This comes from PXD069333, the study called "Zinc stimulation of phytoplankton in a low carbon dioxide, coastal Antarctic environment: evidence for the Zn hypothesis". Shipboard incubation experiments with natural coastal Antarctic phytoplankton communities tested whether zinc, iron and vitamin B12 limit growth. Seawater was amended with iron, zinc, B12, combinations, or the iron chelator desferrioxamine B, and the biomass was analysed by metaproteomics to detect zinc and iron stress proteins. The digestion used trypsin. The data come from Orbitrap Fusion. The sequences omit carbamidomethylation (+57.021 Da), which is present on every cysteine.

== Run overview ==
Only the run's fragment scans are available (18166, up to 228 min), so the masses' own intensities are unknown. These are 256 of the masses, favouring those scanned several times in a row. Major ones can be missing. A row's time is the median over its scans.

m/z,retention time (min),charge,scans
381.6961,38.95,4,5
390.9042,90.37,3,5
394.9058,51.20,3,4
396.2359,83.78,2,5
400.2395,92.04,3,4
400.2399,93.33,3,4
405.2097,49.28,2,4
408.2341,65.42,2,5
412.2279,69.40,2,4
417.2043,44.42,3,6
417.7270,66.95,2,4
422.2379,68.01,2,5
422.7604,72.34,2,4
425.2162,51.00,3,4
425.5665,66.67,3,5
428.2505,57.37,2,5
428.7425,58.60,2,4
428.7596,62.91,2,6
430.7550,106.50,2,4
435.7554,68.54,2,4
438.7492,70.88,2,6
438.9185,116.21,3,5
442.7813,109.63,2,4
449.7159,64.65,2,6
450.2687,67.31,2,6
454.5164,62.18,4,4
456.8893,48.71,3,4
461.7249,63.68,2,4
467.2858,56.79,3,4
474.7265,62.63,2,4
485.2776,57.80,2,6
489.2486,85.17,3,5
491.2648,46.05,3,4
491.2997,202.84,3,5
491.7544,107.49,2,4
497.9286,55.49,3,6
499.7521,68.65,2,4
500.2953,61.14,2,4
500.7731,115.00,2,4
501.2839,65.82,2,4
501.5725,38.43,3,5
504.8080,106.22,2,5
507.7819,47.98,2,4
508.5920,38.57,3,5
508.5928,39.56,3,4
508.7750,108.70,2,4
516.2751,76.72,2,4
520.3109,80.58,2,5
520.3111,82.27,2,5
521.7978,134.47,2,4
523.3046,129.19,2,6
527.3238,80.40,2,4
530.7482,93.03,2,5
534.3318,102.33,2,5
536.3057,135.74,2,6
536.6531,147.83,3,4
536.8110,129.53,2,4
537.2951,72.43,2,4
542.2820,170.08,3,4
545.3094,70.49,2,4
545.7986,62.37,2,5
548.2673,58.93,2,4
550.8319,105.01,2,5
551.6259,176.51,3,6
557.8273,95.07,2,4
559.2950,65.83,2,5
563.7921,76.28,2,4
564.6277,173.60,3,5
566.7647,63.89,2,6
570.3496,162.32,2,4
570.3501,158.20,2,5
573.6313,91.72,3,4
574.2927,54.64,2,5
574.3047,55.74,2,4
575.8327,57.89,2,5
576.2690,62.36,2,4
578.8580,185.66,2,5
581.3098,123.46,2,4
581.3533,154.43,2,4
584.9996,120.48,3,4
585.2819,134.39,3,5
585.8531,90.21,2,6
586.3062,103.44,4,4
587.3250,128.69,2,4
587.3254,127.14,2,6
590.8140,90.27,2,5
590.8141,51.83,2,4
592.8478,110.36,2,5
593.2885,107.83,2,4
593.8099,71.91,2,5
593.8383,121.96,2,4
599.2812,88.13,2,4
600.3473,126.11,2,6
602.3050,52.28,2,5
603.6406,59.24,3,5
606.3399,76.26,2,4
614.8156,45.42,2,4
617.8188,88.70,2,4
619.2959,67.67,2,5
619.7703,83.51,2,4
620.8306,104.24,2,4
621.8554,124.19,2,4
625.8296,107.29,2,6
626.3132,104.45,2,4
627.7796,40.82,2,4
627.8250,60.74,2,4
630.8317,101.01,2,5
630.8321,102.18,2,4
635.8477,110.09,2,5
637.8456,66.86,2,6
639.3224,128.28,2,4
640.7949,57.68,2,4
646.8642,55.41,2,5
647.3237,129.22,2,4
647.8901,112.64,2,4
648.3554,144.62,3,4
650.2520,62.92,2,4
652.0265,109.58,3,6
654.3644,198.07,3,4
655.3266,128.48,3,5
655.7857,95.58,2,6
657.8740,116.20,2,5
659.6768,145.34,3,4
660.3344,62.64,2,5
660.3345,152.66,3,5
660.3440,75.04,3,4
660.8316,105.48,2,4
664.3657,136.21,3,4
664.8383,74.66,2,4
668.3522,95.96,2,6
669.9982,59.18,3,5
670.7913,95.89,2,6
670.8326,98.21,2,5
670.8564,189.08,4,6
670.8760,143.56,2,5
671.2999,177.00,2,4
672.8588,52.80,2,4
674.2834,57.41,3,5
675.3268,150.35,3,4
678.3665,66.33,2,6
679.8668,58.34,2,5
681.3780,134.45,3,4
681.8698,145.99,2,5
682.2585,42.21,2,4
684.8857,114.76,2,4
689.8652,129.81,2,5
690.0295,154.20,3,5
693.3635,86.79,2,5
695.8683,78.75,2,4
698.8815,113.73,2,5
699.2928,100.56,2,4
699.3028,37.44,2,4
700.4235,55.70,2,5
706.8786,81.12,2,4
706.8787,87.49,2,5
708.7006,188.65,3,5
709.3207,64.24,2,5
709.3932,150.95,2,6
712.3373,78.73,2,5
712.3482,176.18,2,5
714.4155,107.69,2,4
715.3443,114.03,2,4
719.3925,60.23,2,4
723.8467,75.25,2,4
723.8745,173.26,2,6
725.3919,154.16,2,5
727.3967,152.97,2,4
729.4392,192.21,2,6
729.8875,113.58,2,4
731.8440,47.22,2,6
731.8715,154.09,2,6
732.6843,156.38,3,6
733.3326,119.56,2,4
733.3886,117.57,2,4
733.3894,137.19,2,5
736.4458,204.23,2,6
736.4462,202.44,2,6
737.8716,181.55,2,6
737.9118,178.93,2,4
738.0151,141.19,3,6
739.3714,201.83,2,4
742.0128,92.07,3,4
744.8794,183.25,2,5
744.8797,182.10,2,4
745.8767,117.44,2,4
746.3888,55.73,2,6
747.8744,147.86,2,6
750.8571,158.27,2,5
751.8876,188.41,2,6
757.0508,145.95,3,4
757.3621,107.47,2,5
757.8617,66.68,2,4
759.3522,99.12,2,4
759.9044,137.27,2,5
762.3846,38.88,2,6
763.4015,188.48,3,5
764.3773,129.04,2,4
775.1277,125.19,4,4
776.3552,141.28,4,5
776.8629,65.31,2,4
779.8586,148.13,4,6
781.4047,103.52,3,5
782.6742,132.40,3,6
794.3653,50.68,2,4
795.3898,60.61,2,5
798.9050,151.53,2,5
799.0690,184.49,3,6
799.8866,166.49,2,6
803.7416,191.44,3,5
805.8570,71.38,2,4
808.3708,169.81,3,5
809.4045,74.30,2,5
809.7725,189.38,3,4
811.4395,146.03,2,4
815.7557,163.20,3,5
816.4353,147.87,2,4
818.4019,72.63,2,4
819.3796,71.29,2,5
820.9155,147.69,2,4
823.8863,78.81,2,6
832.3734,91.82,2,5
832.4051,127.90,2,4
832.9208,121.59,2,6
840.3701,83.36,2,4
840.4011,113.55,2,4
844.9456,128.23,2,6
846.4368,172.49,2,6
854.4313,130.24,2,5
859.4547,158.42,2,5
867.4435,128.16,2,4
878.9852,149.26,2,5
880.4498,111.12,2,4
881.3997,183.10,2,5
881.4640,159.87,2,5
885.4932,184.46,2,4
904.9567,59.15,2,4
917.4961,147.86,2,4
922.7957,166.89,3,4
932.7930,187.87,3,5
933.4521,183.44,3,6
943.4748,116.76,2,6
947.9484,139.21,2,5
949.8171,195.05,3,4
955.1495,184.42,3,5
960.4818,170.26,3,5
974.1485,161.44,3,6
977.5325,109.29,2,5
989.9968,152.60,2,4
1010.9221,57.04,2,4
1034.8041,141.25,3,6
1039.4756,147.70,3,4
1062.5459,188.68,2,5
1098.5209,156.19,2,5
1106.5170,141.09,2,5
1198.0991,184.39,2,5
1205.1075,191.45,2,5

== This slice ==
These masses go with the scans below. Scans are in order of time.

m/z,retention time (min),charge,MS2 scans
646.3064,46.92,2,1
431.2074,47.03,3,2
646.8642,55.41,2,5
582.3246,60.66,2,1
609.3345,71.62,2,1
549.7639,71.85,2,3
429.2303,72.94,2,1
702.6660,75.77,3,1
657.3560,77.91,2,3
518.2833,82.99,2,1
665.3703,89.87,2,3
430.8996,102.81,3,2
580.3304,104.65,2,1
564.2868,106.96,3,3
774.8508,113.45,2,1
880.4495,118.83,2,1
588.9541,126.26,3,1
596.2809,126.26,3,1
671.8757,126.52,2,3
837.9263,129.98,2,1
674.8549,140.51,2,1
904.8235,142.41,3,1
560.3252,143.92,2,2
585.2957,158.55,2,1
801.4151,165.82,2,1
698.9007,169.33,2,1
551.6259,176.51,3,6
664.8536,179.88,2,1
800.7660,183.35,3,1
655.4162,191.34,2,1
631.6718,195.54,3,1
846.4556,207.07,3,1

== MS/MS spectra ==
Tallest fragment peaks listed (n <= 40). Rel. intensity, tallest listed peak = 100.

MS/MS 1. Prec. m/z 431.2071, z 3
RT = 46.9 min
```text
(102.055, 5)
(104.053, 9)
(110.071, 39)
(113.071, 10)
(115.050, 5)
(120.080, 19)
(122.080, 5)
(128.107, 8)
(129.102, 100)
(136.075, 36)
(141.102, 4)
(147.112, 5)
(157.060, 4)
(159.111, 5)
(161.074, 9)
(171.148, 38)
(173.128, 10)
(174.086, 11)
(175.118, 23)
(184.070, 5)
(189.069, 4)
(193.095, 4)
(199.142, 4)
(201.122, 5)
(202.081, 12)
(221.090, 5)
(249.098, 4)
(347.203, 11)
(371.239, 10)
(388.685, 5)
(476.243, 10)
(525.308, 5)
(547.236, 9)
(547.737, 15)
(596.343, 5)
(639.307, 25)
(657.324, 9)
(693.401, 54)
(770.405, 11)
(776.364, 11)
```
Labelled peaks:
mz,ion
175.12,y1+ +R
347.20,y3+ +TA
476.24,y4+ +E
639.31,y5+ +Y
776.36,y6+ +H
388.69,y6++
547.24,y9++ +GME
199.14,b2+ +VV
171.15,a2+
102.06,Imm-E
104.05,Imm-M
110.07,Imm-H
136.08,Imm-Y
Proposed peptide: VVGMEHYETAR
Confidence in the match: 0.99

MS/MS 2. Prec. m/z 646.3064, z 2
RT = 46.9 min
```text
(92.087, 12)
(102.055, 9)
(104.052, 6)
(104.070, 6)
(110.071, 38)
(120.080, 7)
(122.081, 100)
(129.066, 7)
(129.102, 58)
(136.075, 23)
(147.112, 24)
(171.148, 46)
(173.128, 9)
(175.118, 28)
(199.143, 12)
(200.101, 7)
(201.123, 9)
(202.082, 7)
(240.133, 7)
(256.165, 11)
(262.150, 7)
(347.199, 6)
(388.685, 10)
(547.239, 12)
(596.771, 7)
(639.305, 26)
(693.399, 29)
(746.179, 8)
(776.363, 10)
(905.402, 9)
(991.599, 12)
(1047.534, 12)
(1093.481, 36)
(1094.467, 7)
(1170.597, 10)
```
Same neutral mass as scan 1, in a different charge state and at about the same time. The peaks in common include that scan's b2+, y1+, y3+, y5+, y6+, y6++ and y9++.
Labelled peaks:
mz,ion
175.12,y1+ +R
347.20,y3+ +TA
639.31,y5+ +YE
776.36,y6+ +H
388.69,y6++
905.40,y7+ +E
547.24,y9++ +GM
596.77,y10++ +V
199.14,b2+ +VV
256.17,b3+ +G
171.15,a2+
102.06,Imm-E
104.05,Imm-M
110.07,Imm-H
136.08,Imm-Y
Proposed peptide: VVGMEHYETAR
Confidence in the match: 0.99

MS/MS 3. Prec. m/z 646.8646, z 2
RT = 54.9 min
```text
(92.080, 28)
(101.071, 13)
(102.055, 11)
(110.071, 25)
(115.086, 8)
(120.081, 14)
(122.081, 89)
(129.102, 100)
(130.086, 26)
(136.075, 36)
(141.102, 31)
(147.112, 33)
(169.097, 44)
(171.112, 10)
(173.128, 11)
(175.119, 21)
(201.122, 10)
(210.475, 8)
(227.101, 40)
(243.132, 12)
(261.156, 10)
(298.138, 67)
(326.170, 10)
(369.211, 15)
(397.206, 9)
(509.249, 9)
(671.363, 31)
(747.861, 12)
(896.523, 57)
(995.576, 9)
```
Labelled peaks:
mz,ion
147.11,y1+ +K
261.16,y2+ +N
671.36,y6+
896.52,y8+ +PK
995.58,y9+ +V
169.10,b2+ +AP
298.14,b3+ +E
397.21,b4+ +V
129.10,y1-H2O+
130.09,y1-NH3+
141.10,a2+
369.21,a4+
326.17,internal PEV
102.06,Imm-E
Proposed peptide: APEVPKPELANK
Confidence in the match: 0.99

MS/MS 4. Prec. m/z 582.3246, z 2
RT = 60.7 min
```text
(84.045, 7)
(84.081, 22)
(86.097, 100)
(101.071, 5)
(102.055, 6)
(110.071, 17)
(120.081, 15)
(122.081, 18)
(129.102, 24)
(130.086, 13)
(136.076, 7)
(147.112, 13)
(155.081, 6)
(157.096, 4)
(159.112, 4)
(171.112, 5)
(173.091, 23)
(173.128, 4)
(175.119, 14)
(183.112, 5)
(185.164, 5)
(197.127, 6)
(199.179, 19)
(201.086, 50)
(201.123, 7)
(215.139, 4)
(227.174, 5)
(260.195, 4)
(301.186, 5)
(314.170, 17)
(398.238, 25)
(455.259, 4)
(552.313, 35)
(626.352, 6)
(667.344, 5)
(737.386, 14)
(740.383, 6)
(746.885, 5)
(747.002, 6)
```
Labelled peaks:
mz,ion
147.11,y1+ +K
301.19,y3+ +PG
398.24,y4+ +P
455.26,y5+ +G
552.31,y6+ +P
737.39,y8+ +AN
201.09,b2+ +AE
314.17,b3+ +L
129.10,y1-H2O+
130.09,y1-NH3+
173.09,a2+
155.08,internal PG
199.18,internal LI-CO
227.17,internal LI
84.05,Imm-E-H2O
84.08,Imm-K-NH3
86.10,Imm-L/I
102.06,Imm-E
Proposed peptide: AELIANPGPPGK
Confidence in the match: 0.99

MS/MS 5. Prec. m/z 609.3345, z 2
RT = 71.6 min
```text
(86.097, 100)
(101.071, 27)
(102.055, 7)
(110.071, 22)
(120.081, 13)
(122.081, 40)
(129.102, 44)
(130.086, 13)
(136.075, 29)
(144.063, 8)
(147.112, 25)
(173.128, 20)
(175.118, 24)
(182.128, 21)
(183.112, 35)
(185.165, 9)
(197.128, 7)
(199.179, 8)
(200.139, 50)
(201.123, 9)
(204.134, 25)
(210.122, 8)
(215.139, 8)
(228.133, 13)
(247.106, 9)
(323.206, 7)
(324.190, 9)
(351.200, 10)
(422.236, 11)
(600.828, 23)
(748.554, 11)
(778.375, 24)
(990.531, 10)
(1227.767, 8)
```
Labelled peaks:
mz,ion
147.11,y1+ +K
204.13,y2+ +G
351.20,y3+ +F
422.24,y4+ +A
778.38,y7+ +NNQ
990.53,y9+ +LV
228.13,b2+ +QV
129.10,y1-H2O+
130.09,y1-NH3+
210.12,b2-H2O+
323.21,b3-H2O+
324.19,b3-NH3+
101.07,a1+
200.14,a2+
86.10,Imm-L/I
120.08,Imm-F
Proposed peptide: QVLVNNQAFGK
Confidence in the match: 0.99

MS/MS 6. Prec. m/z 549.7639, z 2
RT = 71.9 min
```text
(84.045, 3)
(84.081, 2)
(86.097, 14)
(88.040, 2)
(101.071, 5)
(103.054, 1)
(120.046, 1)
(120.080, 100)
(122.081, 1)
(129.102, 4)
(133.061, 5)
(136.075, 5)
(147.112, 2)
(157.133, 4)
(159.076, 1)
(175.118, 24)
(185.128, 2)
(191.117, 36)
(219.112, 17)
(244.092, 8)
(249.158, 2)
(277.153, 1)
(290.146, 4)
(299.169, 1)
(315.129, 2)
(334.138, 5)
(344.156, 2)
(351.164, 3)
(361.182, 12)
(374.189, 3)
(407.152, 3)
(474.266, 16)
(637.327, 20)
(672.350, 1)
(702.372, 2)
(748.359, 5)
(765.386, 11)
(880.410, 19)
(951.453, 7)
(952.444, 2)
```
Labelled peaks:
mz,ion
175.12,y1+ +R
290.15,y2+ +D
361.18,y3+ +A
474.27,y4+ +I
637.33,y5+ +Y
765.39,y6+ +Q
880.41,y7+ +D
951.45,y8+ +A
219.11,b2+ +FA
334.14,b3+ +D
344.16,y3-NH3+
748.36,y6-NH3+
374.19,y6-H2O++
191.12,a2+
157.13,internal IA-CO
185.13,internal IA
244.09,internal DQ
249.16,internal YI-CO
277.15,internal YI
315.13,internal ADQ
407.15,internal DQY
84.05,Imm-Q-NH3
86.10,Imm-L/I
88.04,Imm-D
101.07,Imm-Q
120.08,Imm-F
136.08,Imm-Y
Proposed peptide: FADQYIADR
Confidence in the match: 0.99

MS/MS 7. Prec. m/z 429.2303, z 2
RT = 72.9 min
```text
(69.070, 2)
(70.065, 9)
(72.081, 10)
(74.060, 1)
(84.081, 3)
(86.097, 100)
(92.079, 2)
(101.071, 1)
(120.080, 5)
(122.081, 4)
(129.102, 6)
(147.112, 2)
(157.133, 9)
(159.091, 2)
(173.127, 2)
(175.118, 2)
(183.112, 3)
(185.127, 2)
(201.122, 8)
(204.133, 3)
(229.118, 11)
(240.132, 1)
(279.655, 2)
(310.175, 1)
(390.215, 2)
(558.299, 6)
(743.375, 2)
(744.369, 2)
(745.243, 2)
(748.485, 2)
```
Labelled peaks:
mz,ion
147.11,y1+ +K
204.13,y2+ +G
390.22,y3+ +W
558.30,y5+ +PA
279.66,y5++
744.37,y7+ +DA
229.12,b2+ +LD
129.10,y1-H2O+
201.12,a2+
240.13,internal APA
70.07,Imm-P
84.08,Imm-K-NH3
86.10,Imm-L/I
159.09,Imm-W
Proposed peptide: LDAPAWGK
Confidence in the match: 0.99

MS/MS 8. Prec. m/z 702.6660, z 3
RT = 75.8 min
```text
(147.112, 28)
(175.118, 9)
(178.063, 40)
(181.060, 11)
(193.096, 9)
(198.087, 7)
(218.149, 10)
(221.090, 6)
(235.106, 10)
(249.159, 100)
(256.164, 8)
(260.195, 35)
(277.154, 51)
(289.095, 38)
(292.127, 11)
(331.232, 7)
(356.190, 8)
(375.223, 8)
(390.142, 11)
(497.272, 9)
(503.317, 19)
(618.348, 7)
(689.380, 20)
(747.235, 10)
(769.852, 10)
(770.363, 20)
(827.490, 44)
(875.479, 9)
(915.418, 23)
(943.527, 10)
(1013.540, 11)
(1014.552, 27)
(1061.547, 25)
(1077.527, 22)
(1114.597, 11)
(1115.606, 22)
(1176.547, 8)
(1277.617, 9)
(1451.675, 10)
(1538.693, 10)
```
Labelled peaks: none made
Proposed peptide: not identified

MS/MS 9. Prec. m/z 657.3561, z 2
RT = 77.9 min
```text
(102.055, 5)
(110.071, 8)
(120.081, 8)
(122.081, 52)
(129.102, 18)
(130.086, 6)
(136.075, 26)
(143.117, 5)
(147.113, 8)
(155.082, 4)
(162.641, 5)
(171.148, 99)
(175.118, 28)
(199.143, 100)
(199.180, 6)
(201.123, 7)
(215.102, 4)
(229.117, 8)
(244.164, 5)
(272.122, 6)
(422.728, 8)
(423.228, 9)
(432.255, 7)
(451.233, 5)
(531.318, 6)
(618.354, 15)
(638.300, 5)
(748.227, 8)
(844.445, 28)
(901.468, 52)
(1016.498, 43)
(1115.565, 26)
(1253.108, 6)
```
Labelled peaks:
mz,ion
175.12,y1+ +R
432.26,y4+ +TGV
531.32,y5+ +V
618.35,y6+ +S
844.45,y8+ +PE
422.73,y8++
901.47,y9+ +G
451.23,y9++
1016.50,y10+ +D
1115.57,y11+ +V
199.14,b2+ +VV
171.15,a2+
155.08,internal GP
201.12,internal VT
215.10,internal VD
272.12,internal VDG
102.06,Imm-E
423.23,y8++ M+1
Proposed peptide: VVVDGPESVTGVR
Confidence in the match: 0.99

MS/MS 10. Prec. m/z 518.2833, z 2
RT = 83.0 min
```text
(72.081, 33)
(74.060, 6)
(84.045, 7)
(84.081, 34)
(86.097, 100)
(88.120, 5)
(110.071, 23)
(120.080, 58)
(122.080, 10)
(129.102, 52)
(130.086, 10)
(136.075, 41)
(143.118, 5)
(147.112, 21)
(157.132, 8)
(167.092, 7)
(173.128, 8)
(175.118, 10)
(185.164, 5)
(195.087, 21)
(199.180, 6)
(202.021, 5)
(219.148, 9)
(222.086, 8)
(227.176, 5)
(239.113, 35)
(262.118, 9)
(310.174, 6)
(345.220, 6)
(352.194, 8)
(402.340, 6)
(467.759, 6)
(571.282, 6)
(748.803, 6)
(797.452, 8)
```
Labelled peaks:
mz,ion
147.11,y1+ +K
310.17,y2+ +Y
571.28,y4+ +FN
797.45,y6+ +LI
467.76,y7++ +H
239.11,b2+ +TH
352.19,b3+ +L
129.10,y1-H2O+
130.09,y1-NH3+
74.06,a1+
199.18,internal LI-CO
227.18,internal LI
262.12,internal FN
84.08,Imm-K-NH3
86.10,Imm-L/I
110.07,Imm-H
120.08,Imm-F
136.08,Imm-Y
Proposed peptide: THLIFNYK
Confidence in the match: 0.99

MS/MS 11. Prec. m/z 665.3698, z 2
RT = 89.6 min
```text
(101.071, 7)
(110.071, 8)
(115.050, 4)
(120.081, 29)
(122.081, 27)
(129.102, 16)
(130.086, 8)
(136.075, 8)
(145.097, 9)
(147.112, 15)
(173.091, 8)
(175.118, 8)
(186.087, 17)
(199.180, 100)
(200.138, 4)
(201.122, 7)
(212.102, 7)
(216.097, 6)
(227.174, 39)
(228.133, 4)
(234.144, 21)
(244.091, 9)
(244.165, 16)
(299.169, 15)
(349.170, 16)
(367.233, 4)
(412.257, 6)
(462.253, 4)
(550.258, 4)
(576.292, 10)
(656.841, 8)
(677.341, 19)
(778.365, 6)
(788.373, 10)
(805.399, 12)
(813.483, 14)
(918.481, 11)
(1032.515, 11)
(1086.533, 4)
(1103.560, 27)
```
Labelled peaks:
mz,ion
147.11,y1+ +K
234.14,y2+ +S
349.17,y3+ +D
462.25,y4+ +I
576.29,y5+ +N
677.34,y6+ +T
805.40,y7+ +Q
918.48,y8+ +L
1032.52,y9+ +N
1103.56,y10+ +A
227.17,b2+ +LI
412.26,b4+ +AN
129.10,y1-H2O+
130.09,y1-NH3+
788.37,y7-NH3+
1086.53,y10-NH3+
199.18,a2+
186.09,internal AN
200.14,internal NL-CO
216.10,internal TN
228.13,internal NL
299.17,internal IAN
101.07,Imm-Q
Proposed peptide: LIANLQTNIDSK
Confidence in the match: 0.99

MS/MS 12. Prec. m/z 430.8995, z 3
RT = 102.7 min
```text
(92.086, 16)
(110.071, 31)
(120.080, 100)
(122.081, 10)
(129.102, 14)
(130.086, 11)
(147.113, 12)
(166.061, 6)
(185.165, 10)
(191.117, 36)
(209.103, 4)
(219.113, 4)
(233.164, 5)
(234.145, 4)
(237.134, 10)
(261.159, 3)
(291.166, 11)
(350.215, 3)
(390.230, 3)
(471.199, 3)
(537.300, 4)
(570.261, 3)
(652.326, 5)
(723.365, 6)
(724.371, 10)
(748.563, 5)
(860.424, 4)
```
Labelled peaks:
mz,ion
147.11,y1+ +K
234.15,y2+ +S
291.17,y3+ +G
390.23,y4+ +V
537.30,y5+ +F
652.33,y6+ +D
723.37,y7+ +A
860.42,y8+ +H
219.11,b2+ +AF
129.10,y1-H2O+
130.09,y1-NH3+
191.12,a2+
209.10,internal HA
233.16,internal FI-CO
237.13,internal VH
261.16,internal FI
350.22,internal IVH
471.20,internal HADF
110.07,Imm-H
120.08,Imm-F
Proposed peptide: AFIVHADFVGSK
Confidence in the match: 0.99

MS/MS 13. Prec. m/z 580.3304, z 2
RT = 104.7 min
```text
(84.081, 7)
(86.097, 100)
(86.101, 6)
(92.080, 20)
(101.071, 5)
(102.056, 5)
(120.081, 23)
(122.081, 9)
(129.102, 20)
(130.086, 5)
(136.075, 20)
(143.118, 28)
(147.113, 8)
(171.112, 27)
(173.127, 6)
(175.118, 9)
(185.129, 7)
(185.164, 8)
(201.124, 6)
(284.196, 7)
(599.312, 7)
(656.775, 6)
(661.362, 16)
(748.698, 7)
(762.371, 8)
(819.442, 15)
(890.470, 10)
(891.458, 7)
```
Labelled peaks: none made
Proposed peptide: none found

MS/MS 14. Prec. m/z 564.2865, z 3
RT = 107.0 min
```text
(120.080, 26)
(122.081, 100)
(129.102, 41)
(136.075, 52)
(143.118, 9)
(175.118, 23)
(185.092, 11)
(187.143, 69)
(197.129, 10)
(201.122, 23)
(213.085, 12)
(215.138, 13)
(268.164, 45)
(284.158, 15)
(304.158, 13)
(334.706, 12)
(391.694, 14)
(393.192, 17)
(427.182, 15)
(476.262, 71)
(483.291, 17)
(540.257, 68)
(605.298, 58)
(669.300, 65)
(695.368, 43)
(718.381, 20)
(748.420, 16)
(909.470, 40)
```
Labelled peaks:
mz,ion
175.12,y1+ +R
393.19,y3+ +M[Oxidation]A
540.26,y4+ +F
669.30,y5+ +E
391.69,y6++ +L
483.29,b5+
695.37,b7+ +PD
909.47,b9+ +VD
476.26,y4-CH4SO+
605.30,y5-CH4SO+
718.38,y6-CH4SO+
268.16,internal PVA
284.16,internal SPV
427.18,internal PDVD
120.08,Imm-F
Proposed peptide: KSPVAPDVDLEFM[Oxidation]AR
Confidence in the match: 0.99

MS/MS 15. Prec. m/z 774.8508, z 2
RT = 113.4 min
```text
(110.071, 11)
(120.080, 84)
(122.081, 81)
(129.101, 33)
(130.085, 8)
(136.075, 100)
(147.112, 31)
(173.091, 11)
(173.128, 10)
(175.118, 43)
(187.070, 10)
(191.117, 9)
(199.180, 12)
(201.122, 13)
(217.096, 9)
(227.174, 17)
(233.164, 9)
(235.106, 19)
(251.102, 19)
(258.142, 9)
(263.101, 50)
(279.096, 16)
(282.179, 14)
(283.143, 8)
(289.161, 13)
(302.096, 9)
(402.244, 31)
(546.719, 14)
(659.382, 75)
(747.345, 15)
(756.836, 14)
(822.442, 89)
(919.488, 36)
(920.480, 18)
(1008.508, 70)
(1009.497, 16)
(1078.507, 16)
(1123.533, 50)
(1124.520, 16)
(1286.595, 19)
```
Labelled peaks: none made
Proposed peptide: none found

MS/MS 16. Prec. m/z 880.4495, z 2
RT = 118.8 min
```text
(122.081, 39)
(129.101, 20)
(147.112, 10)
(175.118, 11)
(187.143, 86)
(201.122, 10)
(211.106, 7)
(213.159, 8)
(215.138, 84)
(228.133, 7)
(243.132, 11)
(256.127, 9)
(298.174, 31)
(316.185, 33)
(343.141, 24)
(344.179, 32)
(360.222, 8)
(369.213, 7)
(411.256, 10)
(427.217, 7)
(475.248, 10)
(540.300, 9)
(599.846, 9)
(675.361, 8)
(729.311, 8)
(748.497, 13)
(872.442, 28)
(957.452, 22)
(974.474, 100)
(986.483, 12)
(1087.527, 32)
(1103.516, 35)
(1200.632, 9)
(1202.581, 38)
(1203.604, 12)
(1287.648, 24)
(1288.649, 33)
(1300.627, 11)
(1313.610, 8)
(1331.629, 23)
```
Labelled peaks:
mz,ion
147.11,y1+ +K
360.22,y3+ +NV
475.25,y4+ +D
675.36,y6+ +SI
974.47,y9+ +PSD
1103.52,y10+ +E
1202.58,y11+ +V
1331.63,y12+ +E
215.14,b2+ +TI
316.19,b3+ +T
129.10,y1-H2O+
957.45,y9-NH3+
1313.61,y12-H2O+
298.17,b3-H2O+
411.26,b4-H2O+
540.30,b5-H2O+
187.14,a2+
201.12,internal SI
243.13,internal LE
344.18,internal TLE
Proposed peptide: TITLEVEPSDSIDNVK
Confidence in the match: 0.75

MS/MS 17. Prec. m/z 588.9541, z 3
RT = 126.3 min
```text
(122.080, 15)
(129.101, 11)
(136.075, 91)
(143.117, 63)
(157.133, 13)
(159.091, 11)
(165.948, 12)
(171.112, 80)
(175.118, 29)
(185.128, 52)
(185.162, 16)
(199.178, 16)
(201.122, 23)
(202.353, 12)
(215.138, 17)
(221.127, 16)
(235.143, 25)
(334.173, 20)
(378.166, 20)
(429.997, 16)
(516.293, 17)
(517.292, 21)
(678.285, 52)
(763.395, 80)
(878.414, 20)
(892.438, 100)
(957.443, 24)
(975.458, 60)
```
Labelled peaks:
mz,ion
175.12,y1+ +R
678.29,y5+
878.41,y7+ +TV
975.46,y8+ +P
171.11,b2+ +AV
334.17,b3+ +Y
957.44,y8-H2O+
143.12,a2+
201.12,internal TV
378.17,internal YVD
136.08,Imm-Y
Proposed peptide: AVYVDLEPTVCDEVR
Confidence in the match: 0.90

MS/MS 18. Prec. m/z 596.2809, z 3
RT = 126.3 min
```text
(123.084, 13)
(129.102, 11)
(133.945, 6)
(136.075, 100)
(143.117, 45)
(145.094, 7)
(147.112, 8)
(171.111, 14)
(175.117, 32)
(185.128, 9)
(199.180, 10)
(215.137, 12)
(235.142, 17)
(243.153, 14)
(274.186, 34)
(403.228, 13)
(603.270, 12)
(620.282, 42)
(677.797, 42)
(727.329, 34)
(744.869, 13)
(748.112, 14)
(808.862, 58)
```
Labelled peaks:
mz,ion
175.12,y1+ +R
274.19,y2+ +V
403.23,y3+ +E
620.28,y10++
677.80,y11++ +D
727.33,y12++ +V
808.86,y13++ +Y
171.11,b2+ +AV
143.12,a2+
136.08,Imm-Y
Proposed peptide: AVYVDLEPTVCDEVR, carrying a sodium ion in place of a proton (+21.982 Da) at an undetermined site
Confidence in the match: 0.90

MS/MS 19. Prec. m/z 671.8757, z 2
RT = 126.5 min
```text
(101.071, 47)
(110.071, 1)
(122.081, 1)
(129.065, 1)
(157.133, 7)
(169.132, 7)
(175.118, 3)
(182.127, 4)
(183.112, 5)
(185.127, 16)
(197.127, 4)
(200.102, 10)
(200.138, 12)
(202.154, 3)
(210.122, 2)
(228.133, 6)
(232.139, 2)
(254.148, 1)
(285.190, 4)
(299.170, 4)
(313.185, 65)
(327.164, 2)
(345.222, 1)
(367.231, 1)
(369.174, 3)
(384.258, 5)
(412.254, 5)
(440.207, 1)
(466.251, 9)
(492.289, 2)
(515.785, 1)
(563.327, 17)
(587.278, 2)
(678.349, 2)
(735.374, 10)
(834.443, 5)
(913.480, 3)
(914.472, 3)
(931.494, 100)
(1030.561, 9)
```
Labelled peaks:
mz,ion
175.12,y1+ +R
232.14,y2+ +G
345.22,y3+ +L
492.29,y4+ +F
563.33,y5+ +A
678.35,y6+ +D
735.37,y7+ +G
834.44,y8+ +V
931.49,y9+ +P
466.25,y9++
1030.56,y10+ +V
515.79,y10++
185.13,b2+ +IA
313.19,b3+ +Q
412.25,b4+ +V
913.48,y9-H2O+
914.47,y9-NH3+
157.13,a2+
285.19,a3+
384.26,a4+
169.13,internal VP-CO
197.13,internal VP
200.10,internal AQ
200.14,internal QV-CO
228.13,internal QV
254.15,internal PVG
299.17,internal AQV
369.17,internal PVGD
587.28,internal PVGDAF
101.07,Imm-Q
Proposed peptide: IAQVPVGDAFLGR
Confidence in the match: 0.99

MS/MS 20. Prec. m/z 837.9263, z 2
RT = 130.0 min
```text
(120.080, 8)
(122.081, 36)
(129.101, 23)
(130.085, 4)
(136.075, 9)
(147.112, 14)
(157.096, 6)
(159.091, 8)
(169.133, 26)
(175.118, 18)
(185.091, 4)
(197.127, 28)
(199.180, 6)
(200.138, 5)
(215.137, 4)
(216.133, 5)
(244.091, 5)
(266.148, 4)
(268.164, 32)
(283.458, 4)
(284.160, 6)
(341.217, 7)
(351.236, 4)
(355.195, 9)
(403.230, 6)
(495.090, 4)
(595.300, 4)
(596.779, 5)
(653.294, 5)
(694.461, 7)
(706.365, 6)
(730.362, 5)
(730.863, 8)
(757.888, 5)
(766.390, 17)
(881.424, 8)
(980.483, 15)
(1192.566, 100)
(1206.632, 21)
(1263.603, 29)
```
Labelled peaks:
mz,ion
175.12,y1+ +R
653.29,y5+
766.39,y6+ +L
881.42,y7+ +D
980.48,y8+ +V
1192.57,y10+ +PD
596.78,y10++
1263.60,y11+ +A
730.36,y13++ +PV
216.13,b2+ +KS
157.10,internal SP-CO
169.13,internal PV-CO
185.09,internal SP
197.13,internal PV
266.15,internal SPV-H2O
268.16,internal PVA
284.16,internal SPV
355.20,internal SPVA
120.08,Imm-F
730.86,y13++ M+1
Proposed peptide: KSPVAPDVDLEFMAR
Confidence in the match: 0.99

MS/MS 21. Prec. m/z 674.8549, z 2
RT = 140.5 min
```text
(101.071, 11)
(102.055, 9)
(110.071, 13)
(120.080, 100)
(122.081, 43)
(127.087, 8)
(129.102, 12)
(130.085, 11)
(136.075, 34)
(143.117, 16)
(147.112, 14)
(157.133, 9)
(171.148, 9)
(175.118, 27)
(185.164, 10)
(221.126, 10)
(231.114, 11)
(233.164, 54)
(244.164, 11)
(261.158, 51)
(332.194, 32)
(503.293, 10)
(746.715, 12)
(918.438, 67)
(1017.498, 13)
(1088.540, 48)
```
Labelled peaks:
mz,ion
175.12,y1+ +R
503.29,y4+ +NTI
918.44,y8+
1017.50,y9+ +V
1088.54,y10+ +A
261.16,b2+ +FL
332.19,b3+ +A
233.16,a2+
120.08,Imm-F
Proposed peptide: FLAVGGWDNTIR
Confidence in the match: 0.90

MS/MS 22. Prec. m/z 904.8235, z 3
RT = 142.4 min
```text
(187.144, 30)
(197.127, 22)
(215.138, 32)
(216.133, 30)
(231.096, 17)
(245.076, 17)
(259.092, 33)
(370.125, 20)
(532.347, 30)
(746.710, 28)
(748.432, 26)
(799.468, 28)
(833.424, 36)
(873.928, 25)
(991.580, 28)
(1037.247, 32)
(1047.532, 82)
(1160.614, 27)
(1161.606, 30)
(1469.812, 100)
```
Labelled peaks:
mz,ion
532.35,y5+
833.42,y8+ +ADD
1047.53,y10+ +DV
1160.61,y11+ +I
1469.81,y14+ +PVL
799.47,y15++ +K
991.58,y19++
215.14,b2+ +LT
197.13,b2-H2O+
187.14,a2+
216.13,internal SK
231.10,internal TE
259.09,internal EE
Proposed peptide: LTEEEELALSKPVLIDVADDKGVTK
Confidence in the match: 0.90

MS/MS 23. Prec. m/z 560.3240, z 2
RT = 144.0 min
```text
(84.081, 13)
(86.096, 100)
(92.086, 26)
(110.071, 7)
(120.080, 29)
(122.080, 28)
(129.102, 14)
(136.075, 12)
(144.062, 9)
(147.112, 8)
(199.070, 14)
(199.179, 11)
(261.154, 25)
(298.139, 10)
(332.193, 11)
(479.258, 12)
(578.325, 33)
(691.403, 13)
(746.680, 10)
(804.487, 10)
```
Labelled peaks:
mz,ion
147.11,y1+ +K
261.15,y2+ +N
332.19,y3+ +A
479.26,y4+ +F
578.33,y5+ +V
691.40,y6+ +L
804.49,y7+ +I
129.10,y1-H2O+
298.14,b3-H2O+
84.08,Imm-K-NH3
86.10,Imm-L/I
120.08,Imm-F
Proposed peptide: DSLILVFANK
Confidence in the match: 0.50
Close rivals: DSILLVFANK, 0.50

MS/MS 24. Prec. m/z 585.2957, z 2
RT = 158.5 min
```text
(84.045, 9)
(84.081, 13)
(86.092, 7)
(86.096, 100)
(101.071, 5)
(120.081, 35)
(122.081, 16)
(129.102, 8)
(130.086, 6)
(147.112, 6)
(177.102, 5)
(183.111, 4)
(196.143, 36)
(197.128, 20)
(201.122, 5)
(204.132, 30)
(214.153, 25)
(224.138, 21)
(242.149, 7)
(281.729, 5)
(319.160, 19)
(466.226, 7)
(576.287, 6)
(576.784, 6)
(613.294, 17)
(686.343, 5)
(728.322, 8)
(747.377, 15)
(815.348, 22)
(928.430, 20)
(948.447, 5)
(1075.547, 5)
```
Labelled peaks:
mz,ion
147.11,y1+ +K
204.13,y2+ +G
319.16,y3+ +D
466.23,y4+ +F
613.29,y5+ +F
728.32,y6+ +D
815.35,y7+ +S
928.43,y8+ +L
242.15,b2+ +QL
129.10,y1-H2O+
130.09,y1-NH3+
224.14,b2-H2O+
686.34,b6-H2O+
948.45,b8-H2O+
101.07,a1+
214.15,a2+
576.29,prec-H2O++
576.78,prec-NH3++
183.11,internal LS-H2O
201.12,internal LS
84.05,Imm-Q-NH3
84.08,Imm-K-NH3
86.10,Imm-L/I
120.08,Imm-F
Proposed peptide: QLLSDFFDGK
Confidence in the match: 0.99

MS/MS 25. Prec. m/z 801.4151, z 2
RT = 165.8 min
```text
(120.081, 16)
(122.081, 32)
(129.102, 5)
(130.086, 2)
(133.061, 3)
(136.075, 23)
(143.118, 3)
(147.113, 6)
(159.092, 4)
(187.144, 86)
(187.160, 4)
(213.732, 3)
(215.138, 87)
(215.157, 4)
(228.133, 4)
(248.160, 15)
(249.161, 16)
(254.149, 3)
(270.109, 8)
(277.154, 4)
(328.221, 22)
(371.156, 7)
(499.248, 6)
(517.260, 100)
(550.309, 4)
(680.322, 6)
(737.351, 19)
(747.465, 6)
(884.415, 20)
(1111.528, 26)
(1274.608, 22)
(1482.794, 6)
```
Labelled peaks:
mz,ion
147.11,y1+ +K
248.16,y2+ +T
517.26,y5+ +PGD
680.32,y6+ +Y
737.35,y7+ +G
884.42,y8+ +F
499.25,y9++ +I
1111.53,y11+ +GG
1274.61,y12+ +Y
215.14,b2+ +TL
328.22,b3+ +L
129.10,y1-H2O+
130.09,y1-NH3+
187.14,a2+
228.13,internal GGI
249.16,internal LY-CO
270.11,internal PGD
277.15,internal LY
371.16,internal PGDT
120.08,Imm-F
136.08,Imm-Y
Proposed peptide: TLLYGGIFGYPGDTK
Confidence in the match: 0.75

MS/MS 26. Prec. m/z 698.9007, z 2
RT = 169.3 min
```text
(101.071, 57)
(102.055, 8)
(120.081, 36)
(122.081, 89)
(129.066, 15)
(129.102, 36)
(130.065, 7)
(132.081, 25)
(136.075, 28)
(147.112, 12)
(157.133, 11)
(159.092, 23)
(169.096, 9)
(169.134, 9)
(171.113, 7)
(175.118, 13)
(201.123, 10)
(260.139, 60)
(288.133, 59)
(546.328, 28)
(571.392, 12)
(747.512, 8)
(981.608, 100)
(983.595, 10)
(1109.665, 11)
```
Labelled peaks:
mz,ion
175.12,y1+ +R
571.39,y5+
981.61,y9+
1109.67,y10+ +Q
288.13,b2+ +TW
546.33,y10-H2O++
260.14,a2+
169.10,internal PA
171.11,internal AV
101.07,Imm-Q
102.06,Imm-E
159.09,Imm-W
Proposed peptide: TWQPAIEAVILR
Confidence in the match: 0.90

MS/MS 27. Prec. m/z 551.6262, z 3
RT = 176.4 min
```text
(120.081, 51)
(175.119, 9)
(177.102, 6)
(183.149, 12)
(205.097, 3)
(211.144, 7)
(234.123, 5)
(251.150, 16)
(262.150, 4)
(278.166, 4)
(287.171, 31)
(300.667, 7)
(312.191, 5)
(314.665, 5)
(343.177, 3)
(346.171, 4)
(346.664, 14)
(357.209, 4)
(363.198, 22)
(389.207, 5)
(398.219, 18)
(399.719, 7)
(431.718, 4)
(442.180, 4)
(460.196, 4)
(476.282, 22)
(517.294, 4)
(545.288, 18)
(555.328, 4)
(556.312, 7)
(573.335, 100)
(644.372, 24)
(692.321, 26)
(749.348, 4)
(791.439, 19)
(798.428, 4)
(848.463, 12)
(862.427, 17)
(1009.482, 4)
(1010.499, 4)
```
Labelled peaks:
mz,ion
175.12,y1+ +R
262.15,y2+ +S
363.20,y3+ +T
476.28,y4+ +L
573.34,y5+ +P
287.17,y5++
644.37,y6+ +A
791.44,y7+ +F
848.46,y8+ +G
251.15,b2+ +LH
398.22,b3+ +F
545.29,b4+ +F
692.32,b5+ +M[Oxidation]
346.66,b5++
862.43,b7+ +IG
431.72,b7++
346.17,y3-NH3+
555.33,y5-H2O+
556.31,y5-NH3+
278.17,y5-H2O++
798.43,b7-CH4SO+
517.29,a4+
177.10,internal GF-CO
183.15,internal PL-CO
205.10,internal GF
211.14,internal PL
312.19,internal PLT
442.18,internal FFM[Oxidation]
120.08,Imm-F
Proposed peptide: LHFFM[Oxidation]IGFAPLTSR
Confidence in the match: 0.99

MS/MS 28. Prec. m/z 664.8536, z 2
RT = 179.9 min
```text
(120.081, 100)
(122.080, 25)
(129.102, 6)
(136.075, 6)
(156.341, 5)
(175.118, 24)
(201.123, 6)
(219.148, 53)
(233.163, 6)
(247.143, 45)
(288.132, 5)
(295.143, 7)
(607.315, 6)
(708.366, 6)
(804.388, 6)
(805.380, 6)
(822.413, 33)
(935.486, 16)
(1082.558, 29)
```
Labelled peaks:
mz,ion
175.12,y1+ +R
607.32,y5+
708.37,y6+ +T
822.41,y7+ +N
935.49,y8+ +I
1082.56,y9+ +F
247.14,b2+ +VF
804.39,y7-H2O+
805.38,y7-NH3+
219.15,a2+
295.14,internal FF
120.08,Imm-F
Proposed peptide: VFFINTGFLDR
Confidence in the match: 0.99

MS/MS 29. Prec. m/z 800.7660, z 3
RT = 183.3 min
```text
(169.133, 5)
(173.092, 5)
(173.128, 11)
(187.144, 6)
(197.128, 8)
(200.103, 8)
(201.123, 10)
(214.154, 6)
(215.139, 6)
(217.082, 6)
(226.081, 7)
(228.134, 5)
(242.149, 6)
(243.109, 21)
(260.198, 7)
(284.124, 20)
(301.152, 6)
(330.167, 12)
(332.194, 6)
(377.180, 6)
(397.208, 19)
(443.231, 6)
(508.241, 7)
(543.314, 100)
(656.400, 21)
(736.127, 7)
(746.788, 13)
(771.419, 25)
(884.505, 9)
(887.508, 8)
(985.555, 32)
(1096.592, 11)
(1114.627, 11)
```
Labelled peaks:
mz,ion
260.20,y2+ +IK
543.31,y5+ +PGE
656.40,y6+ +I
771.42,y7+ +D
884.51,y8+ +L
985.56,y9+ +T
201.12,b2+ +SL
443.23,b4+ +NQ
1096.59,y10-NH3+
173.13,a2+
173.09,internal TA
187.14,internal TL-CO
197.13,internal TL-H2O
200.10,internal AQ
214.15,internal QI-CO
215.14,internal TL
228.13,internal LN
242.15,internal QI
243.11,internal NQ
284.12,internal PGE
301.15,internal TAQ
330.17,internal TLD
377.18,internal QFT
397.21,internal IPGE
Proposed peptide: SLNQVGQFTAQIQTLDIPGEIK
Confidence in the match: 0.90

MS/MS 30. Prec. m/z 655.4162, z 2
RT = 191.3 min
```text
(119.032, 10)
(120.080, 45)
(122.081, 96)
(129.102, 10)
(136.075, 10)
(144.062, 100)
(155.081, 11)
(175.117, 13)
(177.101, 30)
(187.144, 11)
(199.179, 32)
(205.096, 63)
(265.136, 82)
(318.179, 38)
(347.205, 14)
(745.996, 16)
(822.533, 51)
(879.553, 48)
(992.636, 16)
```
Labelled peaks:
mz,ion
822.53,y8+
879.55,y9+ +G
992.64,y10+ +L
205.10,b2+ +GF
318.18,b3+ +I
129.10,y1-H2O+
177.10,a2+
155.08,internal GP
120.08,Imm-F
Proposed peptide: GFILGPPLALALK
Confidence in the match: 0.90

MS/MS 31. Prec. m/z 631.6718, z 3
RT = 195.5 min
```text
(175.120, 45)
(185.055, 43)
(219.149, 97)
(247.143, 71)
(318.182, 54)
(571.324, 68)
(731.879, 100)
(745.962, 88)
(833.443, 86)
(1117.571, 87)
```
Labelled peaks:
mz,ion
175.12,y1+ +R
571.32,y5+
833.44,y7+ +YV
1117.57,y9+ +HF
731.88,y12++ +PTF
247.14,b2+ +VF
318.18,b3+ +A
219.15,a2+
Proposed peptide: VFALPTFHFYVPEIGR
Confidence in the match: 0.90

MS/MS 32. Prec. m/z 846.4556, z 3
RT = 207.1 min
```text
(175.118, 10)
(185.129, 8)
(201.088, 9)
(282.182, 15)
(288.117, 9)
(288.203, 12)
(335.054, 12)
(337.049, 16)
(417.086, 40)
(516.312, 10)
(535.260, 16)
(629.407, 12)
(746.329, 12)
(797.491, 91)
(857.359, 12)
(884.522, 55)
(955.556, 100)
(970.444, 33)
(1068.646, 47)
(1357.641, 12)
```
Labelled peaks:
mz,ion
175.12,y1+ +R
288.20,y2+ +L
516.31,y4+ +VE
629.41,y5+ +L
797.49,y7+ +PA
884.52,y8+ +S
955.56,y9+ +A
1068.65,y10+ +I
201.09,b2+ +AE
857.36,b9+
970.44,b10+ +L
185.13,internal AL
282.18,internal PAL
288.12,internal SEA
Proposed peptide: AEGEAEAAQLVSEALIASPALVELR
Confidence in the match: 0.90

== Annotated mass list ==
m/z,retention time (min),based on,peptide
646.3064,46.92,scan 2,VVGMEHYETAR
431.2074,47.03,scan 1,VVGMEHYETAR
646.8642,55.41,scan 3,APEVPKPELANK
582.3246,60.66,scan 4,AELIANPGPPGK
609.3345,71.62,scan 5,QVLVNNQAFGK
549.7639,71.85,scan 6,FADQYIADR
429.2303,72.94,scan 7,LDAPAWGK
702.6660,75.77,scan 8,unlabelled
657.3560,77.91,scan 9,VVVDGPESVTGVR
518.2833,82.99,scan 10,THLIFNYK
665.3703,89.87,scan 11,LIANLQTNIDSK
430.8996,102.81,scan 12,AFIVHADFVGSK
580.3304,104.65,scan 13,unlabelled
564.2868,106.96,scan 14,KSPVAPDVDLEFM[Oxidation]AR
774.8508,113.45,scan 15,unlabelled
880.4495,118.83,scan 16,TITLEVEPSDSIDNVK (uncertain)
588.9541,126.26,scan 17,AVYVDLEPTVCDEVR
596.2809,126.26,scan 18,AVYVDLEPTVCDEVR + a sodium ion in place of a proton (+21.982 Da) (site open)
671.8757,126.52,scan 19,IAQVPVGDAFLGR
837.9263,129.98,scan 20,KSPVAPDVDLEFMAR
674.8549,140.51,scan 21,FLAVGGWDNTIR
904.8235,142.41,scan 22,LTEEEELALSKPVLIDVADDKGVTK
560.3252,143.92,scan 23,DSLILVFANK (I or L uncertain)
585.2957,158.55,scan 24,QLLSDFFDGK
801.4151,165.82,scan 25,TLLYGGIFGYPGDTK (uncertain)
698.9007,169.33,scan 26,TWQPAIEAVILR
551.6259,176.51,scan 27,LHFFM[Oxidation]IGFAPLTSR
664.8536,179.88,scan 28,VFFINTGFLDR
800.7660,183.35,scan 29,SLNQVGQFTAQIQTLDIPGEIK
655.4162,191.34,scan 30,GFILGPPLALALK
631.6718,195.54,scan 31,VFALPTFHFYVPEIGR
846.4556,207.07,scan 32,AEGEAEAAQLVSEALIASPALVELR